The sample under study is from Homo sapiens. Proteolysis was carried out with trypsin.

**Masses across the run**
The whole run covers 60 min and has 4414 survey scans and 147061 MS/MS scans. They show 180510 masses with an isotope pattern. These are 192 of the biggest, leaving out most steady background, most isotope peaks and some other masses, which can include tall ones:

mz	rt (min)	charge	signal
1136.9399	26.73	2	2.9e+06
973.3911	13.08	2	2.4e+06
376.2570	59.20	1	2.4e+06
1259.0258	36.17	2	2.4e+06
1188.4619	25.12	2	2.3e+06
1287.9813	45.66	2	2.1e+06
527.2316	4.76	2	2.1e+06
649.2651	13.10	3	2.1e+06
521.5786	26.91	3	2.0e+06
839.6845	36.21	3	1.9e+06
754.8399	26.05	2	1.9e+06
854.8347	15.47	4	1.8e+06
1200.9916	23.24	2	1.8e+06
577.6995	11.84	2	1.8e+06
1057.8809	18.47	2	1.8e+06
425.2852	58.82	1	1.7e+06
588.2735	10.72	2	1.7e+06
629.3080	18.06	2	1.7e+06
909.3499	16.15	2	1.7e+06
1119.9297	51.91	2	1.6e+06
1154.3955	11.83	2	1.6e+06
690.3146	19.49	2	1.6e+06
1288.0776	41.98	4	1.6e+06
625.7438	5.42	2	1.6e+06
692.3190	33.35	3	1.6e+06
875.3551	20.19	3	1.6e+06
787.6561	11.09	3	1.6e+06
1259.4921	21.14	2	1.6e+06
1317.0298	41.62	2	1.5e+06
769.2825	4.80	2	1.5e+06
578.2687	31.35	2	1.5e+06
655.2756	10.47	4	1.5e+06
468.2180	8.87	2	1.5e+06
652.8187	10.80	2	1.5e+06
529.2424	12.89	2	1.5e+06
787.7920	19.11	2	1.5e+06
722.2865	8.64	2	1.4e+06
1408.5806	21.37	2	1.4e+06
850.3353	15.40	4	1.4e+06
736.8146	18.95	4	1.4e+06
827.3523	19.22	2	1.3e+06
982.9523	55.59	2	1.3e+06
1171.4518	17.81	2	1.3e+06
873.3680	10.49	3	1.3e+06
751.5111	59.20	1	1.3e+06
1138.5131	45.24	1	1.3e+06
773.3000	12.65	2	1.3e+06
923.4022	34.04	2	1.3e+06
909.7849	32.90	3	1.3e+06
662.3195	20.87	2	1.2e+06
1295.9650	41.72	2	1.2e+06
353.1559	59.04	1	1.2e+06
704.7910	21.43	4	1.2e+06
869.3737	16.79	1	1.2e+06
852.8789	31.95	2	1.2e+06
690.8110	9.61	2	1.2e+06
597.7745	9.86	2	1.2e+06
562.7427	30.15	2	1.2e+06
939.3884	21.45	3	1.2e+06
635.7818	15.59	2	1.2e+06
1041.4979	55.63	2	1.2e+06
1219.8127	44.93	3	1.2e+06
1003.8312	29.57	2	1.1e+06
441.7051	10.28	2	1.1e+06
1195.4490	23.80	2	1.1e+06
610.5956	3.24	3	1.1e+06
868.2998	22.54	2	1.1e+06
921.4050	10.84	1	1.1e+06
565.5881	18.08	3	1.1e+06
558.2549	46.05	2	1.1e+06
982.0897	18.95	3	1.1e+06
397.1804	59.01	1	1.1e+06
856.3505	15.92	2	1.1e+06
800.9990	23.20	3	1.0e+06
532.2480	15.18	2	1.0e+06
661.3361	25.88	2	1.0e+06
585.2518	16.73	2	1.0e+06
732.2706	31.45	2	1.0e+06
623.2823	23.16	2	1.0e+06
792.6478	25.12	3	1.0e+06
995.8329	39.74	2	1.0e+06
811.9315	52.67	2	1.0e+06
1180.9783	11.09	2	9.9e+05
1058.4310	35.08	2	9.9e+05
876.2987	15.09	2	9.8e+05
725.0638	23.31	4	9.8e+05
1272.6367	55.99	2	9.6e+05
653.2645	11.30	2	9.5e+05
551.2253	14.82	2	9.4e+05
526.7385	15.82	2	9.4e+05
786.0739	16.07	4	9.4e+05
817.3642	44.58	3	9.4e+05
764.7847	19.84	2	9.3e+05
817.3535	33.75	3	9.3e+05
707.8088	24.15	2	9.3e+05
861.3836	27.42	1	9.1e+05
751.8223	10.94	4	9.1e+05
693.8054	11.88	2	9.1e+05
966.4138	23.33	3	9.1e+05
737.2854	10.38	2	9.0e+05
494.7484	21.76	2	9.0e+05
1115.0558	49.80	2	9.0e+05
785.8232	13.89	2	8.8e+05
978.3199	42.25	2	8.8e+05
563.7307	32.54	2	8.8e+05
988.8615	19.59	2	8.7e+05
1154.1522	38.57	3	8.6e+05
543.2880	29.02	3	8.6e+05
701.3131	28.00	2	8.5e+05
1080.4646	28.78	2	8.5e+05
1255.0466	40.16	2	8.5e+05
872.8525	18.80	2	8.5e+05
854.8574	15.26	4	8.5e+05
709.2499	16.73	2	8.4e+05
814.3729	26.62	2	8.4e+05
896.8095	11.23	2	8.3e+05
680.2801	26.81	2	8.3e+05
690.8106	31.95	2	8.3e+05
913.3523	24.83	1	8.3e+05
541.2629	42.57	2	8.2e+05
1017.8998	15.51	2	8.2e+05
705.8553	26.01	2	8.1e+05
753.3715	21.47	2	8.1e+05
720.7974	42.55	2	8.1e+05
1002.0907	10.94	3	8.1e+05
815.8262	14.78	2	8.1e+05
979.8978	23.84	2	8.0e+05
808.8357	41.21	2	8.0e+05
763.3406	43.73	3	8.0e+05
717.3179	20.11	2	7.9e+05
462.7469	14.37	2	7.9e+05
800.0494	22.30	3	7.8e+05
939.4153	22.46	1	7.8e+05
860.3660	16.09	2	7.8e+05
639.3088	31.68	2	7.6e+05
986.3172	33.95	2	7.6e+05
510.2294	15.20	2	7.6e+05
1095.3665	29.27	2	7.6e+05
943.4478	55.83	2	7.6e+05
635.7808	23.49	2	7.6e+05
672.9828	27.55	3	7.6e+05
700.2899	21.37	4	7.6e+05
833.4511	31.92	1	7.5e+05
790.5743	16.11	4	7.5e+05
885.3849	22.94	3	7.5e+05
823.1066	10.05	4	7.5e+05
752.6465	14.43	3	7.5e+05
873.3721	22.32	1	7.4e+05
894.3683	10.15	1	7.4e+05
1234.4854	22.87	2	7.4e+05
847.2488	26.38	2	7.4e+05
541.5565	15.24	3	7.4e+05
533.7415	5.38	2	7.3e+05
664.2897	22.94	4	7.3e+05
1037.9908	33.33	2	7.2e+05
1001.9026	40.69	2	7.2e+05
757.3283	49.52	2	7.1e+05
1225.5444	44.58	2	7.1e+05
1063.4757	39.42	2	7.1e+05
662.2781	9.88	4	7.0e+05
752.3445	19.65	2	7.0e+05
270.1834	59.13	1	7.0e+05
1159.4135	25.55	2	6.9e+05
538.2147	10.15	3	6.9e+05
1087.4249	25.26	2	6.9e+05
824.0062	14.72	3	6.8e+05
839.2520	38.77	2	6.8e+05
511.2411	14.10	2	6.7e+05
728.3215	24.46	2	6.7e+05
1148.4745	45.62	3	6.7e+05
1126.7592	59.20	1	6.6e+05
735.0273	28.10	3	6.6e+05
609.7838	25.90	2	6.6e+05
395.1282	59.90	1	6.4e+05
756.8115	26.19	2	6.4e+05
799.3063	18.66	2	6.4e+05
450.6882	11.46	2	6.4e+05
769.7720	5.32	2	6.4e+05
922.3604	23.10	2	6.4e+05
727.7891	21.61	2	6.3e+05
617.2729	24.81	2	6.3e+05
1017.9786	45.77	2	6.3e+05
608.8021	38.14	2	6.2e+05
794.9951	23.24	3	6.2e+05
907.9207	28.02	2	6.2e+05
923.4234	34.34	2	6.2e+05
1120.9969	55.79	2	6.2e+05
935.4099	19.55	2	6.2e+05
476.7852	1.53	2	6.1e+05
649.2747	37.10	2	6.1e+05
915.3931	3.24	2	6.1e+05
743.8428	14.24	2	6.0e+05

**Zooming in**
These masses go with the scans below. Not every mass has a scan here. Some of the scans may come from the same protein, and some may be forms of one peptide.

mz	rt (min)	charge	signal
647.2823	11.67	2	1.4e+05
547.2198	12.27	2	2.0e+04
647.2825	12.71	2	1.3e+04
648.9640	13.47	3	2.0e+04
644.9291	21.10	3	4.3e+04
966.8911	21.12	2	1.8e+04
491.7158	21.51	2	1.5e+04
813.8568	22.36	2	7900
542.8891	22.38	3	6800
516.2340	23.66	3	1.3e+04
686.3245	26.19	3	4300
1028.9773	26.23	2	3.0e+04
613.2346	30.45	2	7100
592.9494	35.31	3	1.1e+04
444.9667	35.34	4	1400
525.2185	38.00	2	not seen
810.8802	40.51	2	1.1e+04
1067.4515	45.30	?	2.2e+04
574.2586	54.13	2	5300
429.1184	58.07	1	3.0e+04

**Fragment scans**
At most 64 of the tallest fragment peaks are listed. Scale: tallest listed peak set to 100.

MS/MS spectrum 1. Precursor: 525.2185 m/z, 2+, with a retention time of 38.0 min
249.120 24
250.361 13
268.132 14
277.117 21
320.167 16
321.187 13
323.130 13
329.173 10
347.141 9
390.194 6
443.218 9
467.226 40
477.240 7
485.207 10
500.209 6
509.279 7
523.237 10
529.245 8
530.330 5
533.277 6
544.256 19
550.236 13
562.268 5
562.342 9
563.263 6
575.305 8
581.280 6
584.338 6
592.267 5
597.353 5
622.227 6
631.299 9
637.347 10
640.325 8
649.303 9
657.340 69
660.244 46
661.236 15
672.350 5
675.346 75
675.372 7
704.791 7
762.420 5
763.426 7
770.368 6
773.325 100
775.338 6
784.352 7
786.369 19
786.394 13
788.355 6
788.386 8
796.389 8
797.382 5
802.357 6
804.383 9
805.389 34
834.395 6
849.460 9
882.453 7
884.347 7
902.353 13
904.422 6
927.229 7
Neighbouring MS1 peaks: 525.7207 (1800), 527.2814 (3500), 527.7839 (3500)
Fragment matches:
500.209: y4
660.244: y5 +C(+57.02)
773.325: y6 +I
902.353: y7 +E
277.117: b2 +FE
550.236: b4 +IC(+57.02)
649.303: b5 +V
562.268: y5-H3PO4
675.346: y6-H3PO4
804.383: y7-H3PO4
884.347: y7-H2O
631.299: b5-H2O
249.120: a2
347.141: int. C(+57.02)VS
Sequence: FEIC(+57.02)VSS(+79.97)K
Estimated confidence: 0.70
Other contenders: FEIC(+57.02)VS(+79.97)SK (0.30)
The doubt is over which residue is modified.
From: Endonuclease/exonuclease/phosphatase family domain-containing protein 1 (EEPD1, Q7L9B9)

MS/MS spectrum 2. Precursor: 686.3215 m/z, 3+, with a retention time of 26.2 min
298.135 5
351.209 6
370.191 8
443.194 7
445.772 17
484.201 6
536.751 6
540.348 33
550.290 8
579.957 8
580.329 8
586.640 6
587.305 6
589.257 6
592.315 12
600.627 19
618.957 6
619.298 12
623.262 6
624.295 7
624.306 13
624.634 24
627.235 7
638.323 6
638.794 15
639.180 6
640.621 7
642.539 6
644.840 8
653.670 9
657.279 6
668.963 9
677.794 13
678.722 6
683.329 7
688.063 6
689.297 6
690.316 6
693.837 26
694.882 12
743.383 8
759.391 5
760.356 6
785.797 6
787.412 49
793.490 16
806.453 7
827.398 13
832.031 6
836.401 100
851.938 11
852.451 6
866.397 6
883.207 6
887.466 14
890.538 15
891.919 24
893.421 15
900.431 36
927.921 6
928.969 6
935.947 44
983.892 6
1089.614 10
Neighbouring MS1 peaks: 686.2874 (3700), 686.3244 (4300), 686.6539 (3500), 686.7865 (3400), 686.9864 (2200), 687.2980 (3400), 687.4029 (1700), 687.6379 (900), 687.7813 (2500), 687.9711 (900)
Fragment matches:
540.348: y5
793.490: y8 +GPV
890.538: y9 +P
445.772: y9(2+)
693.837: y13(2+)
743.383: y14(2+) +V
836.401: y16(2+) +GE
900.431: y17(2+) +Q
935.947: y18(2+) +A
443.194: b5
580.329: y12-H3PO4(2+)
644.840: y13-H3PO4(2+)
787.412: y16-H3PO4(2+)
827.398: y16-H2O(2+)
891.919: y17-NH3(2+)
653.670: p-H3PO4(3+)
Sequence: DAAQGEVEAES(+79.97)PGPVPAKPK
Estimated confidence: 0.99
From: Isoform 2 of Dedicator of cytokinesis protein 9 (DOCK9, Q9BZ29-5) (or a close relative)

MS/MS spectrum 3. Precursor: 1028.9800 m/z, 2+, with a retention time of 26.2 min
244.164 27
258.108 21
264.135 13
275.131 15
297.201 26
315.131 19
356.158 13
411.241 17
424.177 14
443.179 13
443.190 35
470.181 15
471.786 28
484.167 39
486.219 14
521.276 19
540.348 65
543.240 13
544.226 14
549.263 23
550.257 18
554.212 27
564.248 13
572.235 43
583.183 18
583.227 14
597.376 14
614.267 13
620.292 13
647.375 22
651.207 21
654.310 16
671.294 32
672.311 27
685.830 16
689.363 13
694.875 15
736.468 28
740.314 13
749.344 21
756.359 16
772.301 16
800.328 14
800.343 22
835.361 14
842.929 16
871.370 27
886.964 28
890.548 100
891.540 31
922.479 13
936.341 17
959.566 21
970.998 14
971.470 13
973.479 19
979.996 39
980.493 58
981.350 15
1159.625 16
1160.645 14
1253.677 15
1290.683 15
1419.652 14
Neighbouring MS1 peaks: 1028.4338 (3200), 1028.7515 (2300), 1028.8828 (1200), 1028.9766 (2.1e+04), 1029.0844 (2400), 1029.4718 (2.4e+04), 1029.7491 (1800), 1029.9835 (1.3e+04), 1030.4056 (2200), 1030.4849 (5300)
The same neutral mass as scan 2, in a different charge state and at about the same time. Shared peaks include that scan's b5, y5 and y9.
Fragment matches:
244.164: y2 +PK
540.348: y5 +PAK
736.468: y7 +PV
890.548: y9 +PG
971.470: y19(2+)
258.108: b3 +DAA
443.190: b5 +QG
572.235: b6 +E
671.294: b7 +V
800.343: b8 +E
871.370: b9 +A
959.566: y10-H3PO4
1159.625: y12-H3PO4
886.964: y18-H3PO4(2+)
922.479: y19-H3PO4(2+)
554.212: b6-H2O
1419.652: b15-H3PO4
979.996: p-H3PO4(2+)
315.131: int. QGE
980.493: p-H3PO4(2+) M+1
Sequence: DAAQGEVEAES(+79.97)PGPVPAKPK
Estimated confidence: 0.99
From: Isoform 2 of Dedicator of cytokinesis protein 9 (DOCK9, Q9BZ29-5) (or a close relative)

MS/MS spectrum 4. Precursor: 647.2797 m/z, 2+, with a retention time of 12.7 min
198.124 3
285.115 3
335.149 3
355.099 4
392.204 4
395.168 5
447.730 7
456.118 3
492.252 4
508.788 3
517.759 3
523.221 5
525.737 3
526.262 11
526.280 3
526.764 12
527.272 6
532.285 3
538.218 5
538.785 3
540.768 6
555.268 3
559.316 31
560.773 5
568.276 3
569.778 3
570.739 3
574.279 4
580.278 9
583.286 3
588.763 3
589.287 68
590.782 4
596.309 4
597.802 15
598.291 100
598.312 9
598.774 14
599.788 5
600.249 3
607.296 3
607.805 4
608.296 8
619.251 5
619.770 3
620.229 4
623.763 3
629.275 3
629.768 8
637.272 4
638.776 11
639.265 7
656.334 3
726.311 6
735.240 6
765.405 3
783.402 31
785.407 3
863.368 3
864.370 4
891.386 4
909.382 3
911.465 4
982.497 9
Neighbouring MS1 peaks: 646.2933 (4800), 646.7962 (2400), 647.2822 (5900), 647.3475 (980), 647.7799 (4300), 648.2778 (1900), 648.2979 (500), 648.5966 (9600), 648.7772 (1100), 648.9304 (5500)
Fragment matches:
559.316: y5
783.402: y7 +HS
392.204: y7(2+)
911.465: y8 +Q
982.497: y9 +A
735.240: b7
765.405: y7-H2O
526.262: y10-H3PO4(2+)
569.778: y11-H3PO4(2+)
285.115: b4-H3PO4
637.272: b7-H3PO4
598.291: p-H3PO4(2+)
526.764: y10-H3PO4(2+) M+1
Sequence: GSS(+79.97)AQHSPSSLR
Estimated confidence: 0.95
From: Endonuclease/exonuclease/phosphatase family domain-containing protein 1 (EEPD1, Q7L9B9)

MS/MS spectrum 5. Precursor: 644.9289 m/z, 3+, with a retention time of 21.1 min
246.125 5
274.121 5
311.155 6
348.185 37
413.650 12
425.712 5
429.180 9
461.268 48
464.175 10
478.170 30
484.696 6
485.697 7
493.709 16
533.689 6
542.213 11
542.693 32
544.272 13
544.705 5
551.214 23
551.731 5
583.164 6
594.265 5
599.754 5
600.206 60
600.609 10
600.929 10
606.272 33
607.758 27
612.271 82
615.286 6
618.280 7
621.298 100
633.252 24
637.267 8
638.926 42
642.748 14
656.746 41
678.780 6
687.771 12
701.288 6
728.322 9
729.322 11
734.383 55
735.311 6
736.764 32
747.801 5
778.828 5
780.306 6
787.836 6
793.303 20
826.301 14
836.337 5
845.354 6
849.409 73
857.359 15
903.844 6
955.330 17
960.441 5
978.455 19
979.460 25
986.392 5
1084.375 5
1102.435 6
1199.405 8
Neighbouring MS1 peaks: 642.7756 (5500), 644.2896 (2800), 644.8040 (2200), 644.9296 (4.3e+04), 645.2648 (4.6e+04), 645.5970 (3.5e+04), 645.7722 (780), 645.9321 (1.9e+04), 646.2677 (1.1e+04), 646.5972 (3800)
Fragment matches:
348.185: y3 +SNK
461.268: y4 +I
621.298: y5 +C(+57.02)
311.155: y5(2+)
734.383: y6 +L
849.409: y7 +D
978.455: y8 +E
544.272: b5
826.301: b7 +S(+79.97)D
413.650: b7(2+)
955.330: b8 +E
478.170: b8(2+)
1084.375: b9 +E
542.693: b9(2+)
1199.405: b10 +D
600.206: b10(2+)
656.746: b11(2+) +L
736.764: b12(2+) +C(+57.02)
793.303: b13(2+) +I
960.441: y8-H2O
728.322: b7-H3PO4
857.359: b8-H3PO4
429.180: b8-H3PO4(2+)
986.392: b9-H3PO4
493.709: b9-H3PO4(2+)
533.689: b9-H2O(2+)
551.214: b10-H3PO4(2+)
607.758: b11-H3PO4(2+)
687.771: b12-H3PO4(2+)
787.836: b14-H3PO4(2+)
612.271: p-H3PO4(3+)
638.926: p-H2O(3+)
246.125: int. LC(+57.02)-CO
274.121: int. LC(+57.02)
Sequence: KKGDDS(+79.97)DEEDLC(+57.02)ISNK
Estimated confidence: 0.99
From: StAR-related lipid transfer protein 13 (STARD13, Q9Y3M8)

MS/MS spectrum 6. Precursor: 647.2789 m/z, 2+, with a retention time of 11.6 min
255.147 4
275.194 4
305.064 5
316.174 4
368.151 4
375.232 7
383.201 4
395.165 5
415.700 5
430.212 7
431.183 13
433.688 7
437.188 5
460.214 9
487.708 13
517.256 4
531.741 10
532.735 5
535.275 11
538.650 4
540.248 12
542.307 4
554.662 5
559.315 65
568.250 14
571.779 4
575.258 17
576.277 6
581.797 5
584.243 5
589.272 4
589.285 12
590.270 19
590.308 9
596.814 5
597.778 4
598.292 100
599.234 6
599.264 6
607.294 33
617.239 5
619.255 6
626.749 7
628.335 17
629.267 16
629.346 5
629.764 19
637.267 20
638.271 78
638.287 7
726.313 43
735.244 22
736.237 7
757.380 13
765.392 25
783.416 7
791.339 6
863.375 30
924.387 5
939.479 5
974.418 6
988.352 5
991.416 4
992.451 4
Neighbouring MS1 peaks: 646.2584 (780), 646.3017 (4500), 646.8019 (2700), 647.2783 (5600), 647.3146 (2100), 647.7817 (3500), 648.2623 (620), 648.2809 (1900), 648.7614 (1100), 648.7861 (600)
Fragment matches:
375.232: y3 +SLR
559.315: y5 +PS
726.313: y6 +S(+79.97)
863.375: y7 +H
531.741: y9(2+) +AQ
575.258: y10(2+) +S
431.183: b5
568.250: b6 +H
735.244: b7 +S(+79.97)
628.335: y6-H3PO4
765.392: y7-H3PO4
383.201: y7-H3PO4(2+)
974.418: y8-NH3
487.708: y8-NH3(2+)
637.267: b7-H3PO4
988.352: b10-H2O
540.248: a6
598.292: p-H3PO4(2+)
638.271: p-H2O(2+)
305.064: int. HS(+79.97)
Sequence: GSSAQHS(+79.97)PSSLR
Estimated confidence: 0.99
From: Endonuclease/exonuclease/phosphatase family domain-containing protein 1 (EEPD1, Q7L9B9)

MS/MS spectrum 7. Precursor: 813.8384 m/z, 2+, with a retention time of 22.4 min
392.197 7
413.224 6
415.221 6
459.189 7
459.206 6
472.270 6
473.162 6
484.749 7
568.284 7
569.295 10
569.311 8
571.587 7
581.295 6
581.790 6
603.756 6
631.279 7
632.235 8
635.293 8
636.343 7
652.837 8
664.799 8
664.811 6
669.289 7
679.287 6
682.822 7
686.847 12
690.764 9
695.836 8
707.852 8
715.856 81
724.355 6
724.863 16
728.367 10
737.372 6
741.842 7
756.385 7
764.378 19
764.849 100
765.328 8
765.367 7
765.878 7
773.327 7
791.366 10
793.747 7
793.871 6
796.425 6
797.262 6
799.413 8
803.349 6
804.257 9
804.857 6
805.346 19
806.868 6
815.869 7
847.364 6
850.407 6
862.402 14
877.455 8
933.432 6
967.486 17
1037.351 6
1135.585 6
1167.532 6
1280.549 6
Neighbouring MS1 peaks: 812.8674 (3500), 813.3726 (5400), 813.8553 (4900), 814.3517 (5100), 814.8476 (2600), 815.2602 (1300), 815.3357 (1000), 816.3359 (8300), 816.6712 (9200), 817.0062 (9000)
Fragment matches:
679.287: y5
569.311: b5
664.799: y11-H3PO4(2+)
850.407: b8-H3PO4
764.849: p-H3PO4(2+)
Sequence: SIPRDPS(+79.97)DLS(+79.97)HSR
Estimated confidence: 0.55
Other contenders: SIPRDPS(+79.97)DLSHS(+79.97)R (0.30)
The doubt is over which residue is modified.
From: Endonuclease/exonuclease/phosphatase family domain-containing protein 1 (EEPD1, Q7L9B9)

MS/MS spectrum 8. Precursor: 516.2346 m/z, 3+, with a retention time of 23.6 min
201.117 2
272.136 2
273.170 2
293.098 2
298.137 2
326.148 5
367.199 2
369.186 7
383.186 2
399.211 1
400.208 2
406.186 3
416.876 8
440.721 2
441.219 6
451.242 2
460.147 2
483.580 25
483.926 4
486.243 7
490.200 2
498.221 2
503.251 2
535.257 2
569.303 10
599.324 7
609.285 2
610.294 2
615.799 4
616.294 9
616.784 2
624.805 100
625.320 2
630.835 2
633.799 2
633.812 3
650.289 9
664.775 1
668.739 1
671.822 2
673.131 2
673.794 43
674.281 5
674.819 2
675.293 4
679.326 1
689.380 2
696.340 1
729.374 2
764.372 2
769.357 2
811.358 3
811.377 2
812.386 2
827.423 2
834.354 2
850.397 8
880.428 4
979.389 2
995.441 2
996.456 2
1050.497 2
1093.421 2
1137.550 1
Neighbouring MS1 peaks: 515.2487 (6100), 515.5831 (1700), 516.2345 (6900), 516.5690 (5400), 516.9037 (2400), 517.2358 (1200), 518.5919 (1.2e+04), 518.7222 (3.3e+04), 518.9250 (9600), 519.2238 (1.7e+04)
Fragment matches:
399.211: y3 +HSR
486.243: y4 +S
599.324: y5 +L
1093.421: y9
673.794: y11(2+) +PR
569.303: b5
696.340: y6-H2O
880.428: y8-H3PO4
440.721: y8-H3PO4(2+)
995.441: y9-H3PO4
498.221: y9-H3PO4(2+)
624.805: y11-H3PO4(2+)
850.397: b8-H3PO4
483.580: p-H3PO4(3+)
272.136: int. RD
369.186: int. PRD
Sequence: SIPRDPS(+79.97)DLSHSR
Estimated confidence: 0.99
From: Endonuclease/exonuclease/phosphatase family domain-containing protein 1 (EEPD1, Q7L9B9)

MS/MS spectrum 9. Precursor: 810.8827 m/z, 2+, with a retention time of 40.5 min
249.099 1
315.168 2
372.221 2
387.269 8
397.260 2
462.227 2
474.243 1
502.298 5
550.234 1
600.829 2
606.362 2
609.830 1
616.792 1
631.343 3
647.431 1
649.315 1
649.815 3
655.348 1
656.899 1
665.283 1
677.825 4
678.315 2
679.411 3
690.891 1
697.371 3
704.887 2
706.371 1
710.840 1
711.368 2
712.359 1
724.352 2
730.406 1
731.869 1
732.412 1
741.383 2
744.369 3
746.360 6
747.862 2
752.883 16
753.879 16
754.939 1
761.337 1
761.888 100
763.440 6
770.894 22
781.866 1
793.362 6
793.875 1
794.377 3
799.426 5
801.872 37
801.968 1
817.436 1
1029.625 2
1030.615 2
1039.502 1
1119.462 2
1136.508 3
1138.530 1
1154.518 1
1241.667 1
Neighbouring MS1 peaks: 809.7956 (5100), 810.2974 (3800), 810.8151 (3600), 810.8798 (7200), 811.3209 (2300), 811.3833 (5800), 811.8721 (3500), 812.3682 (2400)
Fragment matches:
387.269: y3 +LVR
502.298: y4 +D
631.343: y5 +E
730.406: y6 +V
649.315: y10(2+)
677.825: y11(2+) +G
746.360: y12(2+) +H
724.352: b6
1119.462: b9 +S(+79.97)VE
799.426: y7-H3PO4
697.371: y12-H3PO4(2+)
249.099: b2-H2O
550.234: b5-H2O
793.362: b7-H3PO4
1136.508: b10-H3PO4
665.283: b11-H2O(2+)
761.888: p-H3PO4(2+)
801.872: p-H2O(2+)
Sequence: EHGPFRS(+79.97)VEDLVR
Estimated confidence: 0.99
From: Endonuclease/exonuclease/phosphatase family domain-containing protein 1 (EEPD1, Q7L9B9)

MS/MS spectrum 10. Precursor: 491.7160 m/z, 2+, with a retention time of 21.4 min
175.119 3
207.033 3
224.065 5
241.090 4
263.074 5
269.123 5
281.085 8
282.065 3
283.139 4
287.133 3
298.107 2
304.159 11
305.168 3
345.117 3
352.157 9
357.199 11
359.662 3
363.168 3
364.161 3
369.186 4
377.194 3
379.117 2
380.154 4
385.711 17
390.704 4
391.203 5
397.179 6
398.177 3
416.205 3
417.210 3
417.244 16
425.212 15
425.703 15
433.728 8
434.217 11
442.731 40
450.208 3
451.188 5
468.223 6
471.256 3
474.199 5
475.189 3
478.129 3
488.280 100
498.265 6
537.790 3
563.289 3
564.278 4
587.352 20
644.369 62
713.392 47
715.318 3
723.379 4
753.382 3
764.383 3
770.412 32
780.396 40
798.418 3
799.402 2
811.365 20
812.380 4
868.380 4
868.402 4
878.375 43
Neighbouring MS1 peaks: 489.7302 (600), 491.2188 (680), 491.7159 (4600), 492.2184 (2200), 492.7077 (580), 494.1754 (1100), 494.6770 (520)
Fragment matches:
175.119: y1 +R
304.159: y2 +E
417.244: y3 +L
488.280: y4 +A
587.352: y5 +V
644.369: y6 +G
811.365: y7 +S(+79.97)
868.402: y8 +G
287.133: y2-NH3
471.256: y4-NH3
713.392: y7-H3PO4
357.199: y7-H3PO4(2+)
770.412: y8-H3PO4
385.711: y8-H3PO4(2+)
241.090: b3-H3PO4
397.179: b5-H3PO4
478.129: b5-NH3
468.223: b6-H3PO4
442.731: p-H3PO4(2+)
Sequence: NGS(+79.97)GVALER
Estimated confidence: 0.99
From: Endonuclease/exonuclease/phosphatase family domain-containing protein 1 (EEPD1, Q7L9B9)

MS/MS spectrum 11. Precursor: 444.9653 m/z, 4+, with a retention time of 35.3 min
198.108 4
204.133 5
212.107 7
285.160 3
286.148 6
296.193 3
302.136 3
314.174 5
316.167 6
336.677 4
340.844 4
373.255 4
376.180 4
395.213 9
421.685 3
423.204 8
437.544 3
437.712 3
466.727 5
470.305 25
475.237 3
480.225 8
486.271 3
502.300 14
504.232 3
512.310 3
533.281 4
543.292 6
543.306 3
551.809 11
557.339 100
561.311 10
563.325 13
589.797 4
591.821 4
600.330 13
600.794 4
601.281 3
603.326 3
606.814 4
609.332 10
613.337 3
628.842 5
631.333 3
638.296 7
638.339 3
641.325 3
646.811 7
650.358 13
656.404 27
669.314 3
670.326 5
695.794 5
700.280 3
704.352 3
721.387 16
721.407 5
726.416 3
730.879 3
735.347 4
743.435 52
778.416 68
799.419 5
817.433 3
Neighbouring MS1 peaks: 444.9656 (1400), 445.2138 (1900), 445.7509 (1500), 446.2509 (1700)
Fragment matches:
502.300: y4
631.333: y5 +E
316.167: y5(2+)
600.794: y9(2+)
286.148: b2 +RE
423.204: b3 +H
212.107: b3(2+)
480.225: b4 +G
638.296: b10(2+)
695.794: b11(2+) +D
613.337: y5-H2O
799.419: y7-H3PO4
551.809: y9-H3PO4(2+)
600.330: y10-H3PO4(2+)
628.842: y11-H3PO4(2+)
669.314: y11-NH3(2+)
475.237: b8-H3PO4(2+)
646.811: b11-H3PO4(2+)
395.213: a3
Sequence: REHGPFRS(+79.97)VEDLVR
Estimated confidence: 0.99
From: Endonuclease/exonuclease/phosphatase family domain-containing protein 1 (EEPD1, Q7L9B9)
Likely interfering peptide: FSVSPVVR, charge 2, m/z 445.75; its peaks: y3 373.255, y4 470.305, y5 557.339, y6 656.404, y7 743.435

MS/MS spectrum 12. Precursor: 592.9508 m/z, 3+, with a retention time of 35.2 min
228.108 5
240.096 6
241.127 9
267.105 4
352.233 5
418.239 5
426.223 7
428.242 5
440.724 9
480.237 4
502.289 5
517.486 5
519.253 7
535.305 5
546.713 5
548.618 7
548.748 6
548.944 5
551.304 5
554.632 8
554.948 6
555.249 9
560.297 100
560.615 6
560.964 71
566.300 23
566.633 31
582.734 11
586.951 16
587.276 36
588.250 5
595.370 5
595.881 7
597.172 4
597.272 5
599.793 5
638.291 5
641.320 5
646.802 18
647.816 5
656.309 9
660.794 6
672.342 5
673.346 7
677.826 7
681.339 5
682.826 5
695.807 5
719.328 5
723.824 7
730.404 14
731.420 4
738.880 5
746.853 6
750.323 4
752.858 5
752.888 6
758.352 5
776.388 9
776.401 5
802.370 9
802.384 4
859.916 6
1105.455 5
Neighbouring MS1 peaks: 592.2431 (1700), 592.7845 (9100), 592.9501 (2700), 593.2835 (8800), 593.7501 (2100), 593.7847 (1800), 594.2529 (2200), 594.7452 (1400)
Same neutral mass as scan 11, in a different charge state and at about the same time. Shared peaks include that scan's b4, b10(2+), b11(2+) and y4.
Fragment matches:
502.289: y4
730.404: y6 +VE
677.826: y11(2+)
480.237: b4
440.724: b7(2+) +PFR
638.291: b10(2+) +S(+79.97)VE
695.807: b11(2+) +D
802.370: y13-NH3(2+)
646.802: b11-H3PO4(2+)
752.888: b13-H3PO4(2+)
560.297: p-H3PO4(3+)
586.951: p-H2O(3+)
587.276: p-NH3(3+)
Sequence: REHGPFRS(+79.97)VEDLVR
Estimated confidence: 0.98
From: Endonuclease/exonuclease/phosphatase family domain-containing protein 1 (EEPD1, Q7L9B9)

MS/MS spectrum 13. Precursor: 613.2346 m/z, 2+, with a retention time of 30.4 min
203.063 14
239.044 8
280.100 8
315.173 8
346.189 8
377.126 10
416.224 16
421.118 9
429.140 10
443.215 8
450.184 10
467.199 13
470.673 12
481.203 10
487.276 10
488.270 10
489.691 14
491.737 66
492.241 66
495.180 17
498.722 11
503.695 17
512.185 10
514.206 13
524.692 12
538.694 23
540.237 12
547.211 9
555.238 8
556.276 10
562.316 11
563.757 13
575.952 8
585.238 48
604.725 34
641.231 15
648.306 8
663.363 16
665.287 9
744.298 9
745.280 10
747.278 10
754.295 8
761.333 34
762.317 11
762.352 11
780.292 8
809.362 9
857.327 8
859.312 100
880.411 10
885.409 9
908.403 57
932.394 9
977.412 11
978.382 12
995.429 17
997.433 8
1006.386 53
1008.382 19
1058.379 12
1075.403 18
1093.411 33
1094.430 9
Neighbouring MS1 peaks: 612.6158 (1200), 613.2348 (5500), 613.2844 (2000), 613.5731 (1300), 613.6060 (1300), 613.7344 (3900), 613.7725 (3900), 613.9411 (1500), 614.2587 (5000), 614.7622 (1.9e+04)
Fragment matches:
481.203: y4
641.231: y5 +C(+57.02)
514.206: b4
585.238: b5 +A
745.280: b6 +C(+57.02)
859.312: b7 +N
1006.386: b8 +F
503.695: b8(2+)
1093.411: b9 +S
547.211: b9(2+)
203.063: y2-NH3
416.224: b4-H3PO4
761.333: b7-H3PO4
908.403: b8-H3PO4
495.180: b8-NH3(2+)
995.429: b9-H3PO4
1075.403: b9-H2O
538.694: b9-NH3(2+)
978.382: a8
604.725: p-NH3(2+)
239.044: int. S(+79.97)A
Sequence: KFS(+79.97)AAC(+57.02)NFSN
Estimated confidence: 0.99
From: Endonuclease/exonuclease/phosphatase family domain-containing protein 1 (EEPD1, Q7L9B9)

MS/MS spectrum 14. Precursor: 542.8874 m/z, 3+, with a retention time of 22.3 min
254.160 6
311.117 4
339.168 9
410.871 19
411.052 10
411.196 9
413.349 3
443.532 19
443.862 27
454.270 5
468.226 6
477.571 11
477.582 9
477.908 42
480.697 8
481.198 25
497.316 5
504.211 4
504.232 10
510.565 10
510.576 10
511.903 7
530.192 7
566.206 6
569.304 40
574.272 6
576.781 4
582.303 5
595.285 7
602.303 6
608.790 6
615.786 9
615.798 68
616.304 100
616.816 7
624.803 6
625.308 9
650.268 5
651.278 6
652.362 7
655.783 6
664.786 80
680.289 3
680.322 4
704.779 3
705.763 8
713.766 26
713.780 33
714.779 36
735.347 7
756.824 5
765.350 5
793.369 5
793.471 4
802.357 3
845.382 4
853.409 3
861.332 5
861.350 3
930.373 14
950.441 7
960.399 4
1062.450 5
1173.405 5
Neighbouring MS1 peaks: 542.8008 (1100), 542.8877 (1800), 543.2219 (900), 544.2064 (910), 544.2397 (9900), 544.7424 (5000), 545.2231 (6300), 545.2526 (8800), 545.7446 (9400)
Compared with scan 8, this peptide measures about 79.96 Da heavier. The peaks in common include scan 8's b5. Moved by the same mass, divided by the ion's charge: scan 8's y4 to 566.206, y9 to 1173.405, y11(2+) to 713.780.
Fragment matches:
566.206: y4
1173.405: y9
713.780: y11(2+) +PR
454.270: b4
569.304: b5 +D
468.226: y4-H3PO4
960.399: y8-H3PO4
480.697: y8-H3PO4(2+)
664.786: y11-H3PO4(2+)
704.779: y11-H2O(2+)
930.373: b8-H2O
Sequence: SIPRDPS(+79.97)DLS(+79.97)HSR
Estimated confidence: 0.60
Other contenders: SIPRDPS(+79.97)DLSHS(+79.97)R (0.30)
The doubt is over which residue is modified.
From: Endonuclease/exonuclease/phosphatase family domain-containing protein 1 (EEPD1, Q7L9B9)

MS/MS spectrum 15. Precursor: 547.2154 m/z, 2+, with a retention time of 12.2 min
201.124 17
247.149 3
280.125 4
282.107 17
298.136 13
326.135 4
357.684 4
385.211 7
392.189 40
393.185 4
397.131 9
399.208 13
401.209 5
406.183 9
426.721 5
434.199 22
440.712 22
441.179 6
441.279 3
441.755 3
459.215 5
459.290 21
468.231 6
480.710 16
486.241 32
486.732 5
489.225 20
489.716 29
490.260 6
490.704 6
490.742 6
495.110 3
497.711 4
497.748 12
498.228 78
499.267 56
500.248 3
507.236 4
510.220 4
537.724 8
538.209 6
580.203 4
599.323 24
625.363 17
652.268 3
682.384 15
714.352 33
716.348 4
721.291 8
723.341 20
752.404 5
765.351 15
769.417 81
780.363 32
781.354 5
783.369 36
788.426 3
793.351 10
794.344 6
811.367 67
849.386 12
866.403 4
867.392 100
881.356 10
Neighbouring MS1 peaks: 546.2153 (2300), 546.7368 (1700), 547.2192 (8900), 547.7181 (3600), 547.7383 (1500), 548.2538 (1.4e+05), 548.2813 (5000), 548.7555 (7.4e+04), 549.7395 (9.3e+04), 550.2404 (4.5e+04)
Against scan 8, this peptide measures about 453.27 Da lighter. Recurring here: scan 8's y3, y4 and y5.
Fragment matches:
399.208: y3 +HSR
486.241: y4 +S
599.323: y5 +L
714.352: y6 +D
357.684: y6(2+)
881.356: y7 +S(+79.97)
441.179: y7(2+)
495.110: b4
468.231: y4-H2O
783.369: y7-H3PO4
392.189: y7-H3PO4(2+)
440.712: y8-H3PO4(2+)
282.107: b3-H3PO4
397.131: b4-H3PO4
510.220: b5-H3PO4
498.228: p-H3PO4(2+)
538.209: p-H2O(2+)
580.203: int. PS(+79.97)DLS
Sequence: DPS(+79.97)DLSHSR
Estimated confidence: 0.99
From: Endonuclease/exonuclease/phosphatase family domain-containing protein 1 (EEPD1, Q7L9B9)

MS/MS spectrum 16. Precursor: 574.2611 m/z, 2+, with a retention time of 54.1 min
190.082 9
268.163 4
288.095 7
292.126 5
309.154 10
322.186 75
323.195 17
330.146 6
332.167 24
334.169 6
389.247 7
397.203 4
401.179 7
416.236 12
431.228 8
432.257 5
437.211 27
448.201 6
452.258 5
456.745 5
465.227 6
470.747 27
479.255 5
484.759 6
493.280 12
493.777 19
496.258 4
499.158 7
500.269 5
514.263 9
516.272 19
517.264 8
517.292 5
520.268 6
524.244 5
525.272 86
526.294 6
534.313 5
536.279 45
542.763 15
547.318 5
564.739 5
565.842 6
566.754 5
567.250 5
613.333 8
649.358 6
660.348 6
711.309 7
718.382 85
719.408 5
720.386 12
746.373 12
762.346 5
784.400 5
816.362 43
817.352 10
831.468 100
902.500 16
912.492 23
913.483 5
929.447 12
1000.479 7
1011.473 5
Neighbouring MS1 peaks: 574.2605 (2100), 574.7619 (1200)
Fragment matches:
322.186: y2 +FR
437.211: y3 +D
536.279: y4 +V
649.358: y5 +I
816.362: y6 +S(+79.97)
929.447: y7 +L
465.227: y7(2+)
1000.479: y8 +A
499.158: b4
711.309: b6 +IV
718.382: y6-H3PO4
831.468: y7-H3PO4
416.236: y7-H3PO4(2+)
902.500: y8-H3PO4
268.163: b3-CH4SO
401.179: b4-H3PO4
514.263: b5-H3PO4
613.333: b6-H3PO4
525.272: p-H3PO4(2+)
Sequence: M(+15.99)ALS(+79.97)IVDFR
Estimated confidence: 0.99
From: Endonuclease/exonuclease/phosphatase family domain-containing protein 1 (EEPD1, Q7L9B9)

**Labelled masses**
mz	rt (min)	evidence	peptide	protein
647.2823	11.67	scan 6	GSSAQHS(+79.97)PSSLR	EEPD1
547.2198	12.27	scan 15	DPS(+79.97)DLSHSR	EEPD1
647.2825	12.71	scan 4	GSS(+79.97)AQHSPSSLR	EEPD1
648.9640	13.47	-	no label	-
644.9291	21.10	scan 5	KKGDDS(+79.97)DEEDLC(+57.02)ISNK	STARD13
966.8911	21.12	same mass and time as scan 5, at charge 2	KKGDDS(+79.97)DEEDLC(+57.02)ISNK	STARD13
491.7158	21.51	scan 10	NGS(+79.97)GVALER	EEPD1
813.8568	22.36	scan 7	SIPRDPS(+79.97)DLS(+79.97)HSR (site uncertain)	EEPD1
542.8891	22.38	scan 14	SIPRDPS(+79.97)DLS(+79.97)HSR (site uncertain)	EEPD1
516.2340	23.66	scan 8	SIPRDPS(+79.97)DLSHSR	EEPD1
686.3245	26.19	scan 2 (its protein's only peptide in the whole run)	DAAQGEVEAES(+79.97)PGPVPAKPK	DOCK9 (or a close relative) (rests on one peptide)
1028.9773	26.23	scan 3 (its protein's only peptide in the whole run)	DAAQGEVEAES(+79.97)PGPVPAKPK	DOCK9 (or a close relative) (rests on one peptide)
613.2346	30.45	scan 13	KFS(+79.97)AAC(+57.02)NFSN	EEPD1
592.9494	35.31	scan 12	REHGPFRS(+79.97)VEDLVR	EEPD1
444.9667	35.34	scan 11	REHGPFRS(+79.97)VEDLVR	EEPD1
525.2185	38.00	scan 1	FEIC(+57.02)VSS(+79.97)K (site uncertain)	EEPD1
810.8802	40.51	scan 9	EHGPFRS(+79.97)VEDLVR	EEPD1
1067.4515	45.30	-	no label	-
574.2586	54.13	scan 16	M(+15.99)ALS(+79.97)IVDFR	EEPD1
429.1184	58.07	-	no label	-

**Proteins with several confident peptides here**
- Scans 1, 4, 6, 7, 8, 9, 10, 11, 12, 13, 14, 15 and 16: 9 peptides of Endonuclease/exonuclease/phosphatase family domain-containing protein 1 (EEPD1, Q7L9B9). These scans cover residues 10-32, 96-115, 157-179 and 552-560 of its 569 residues.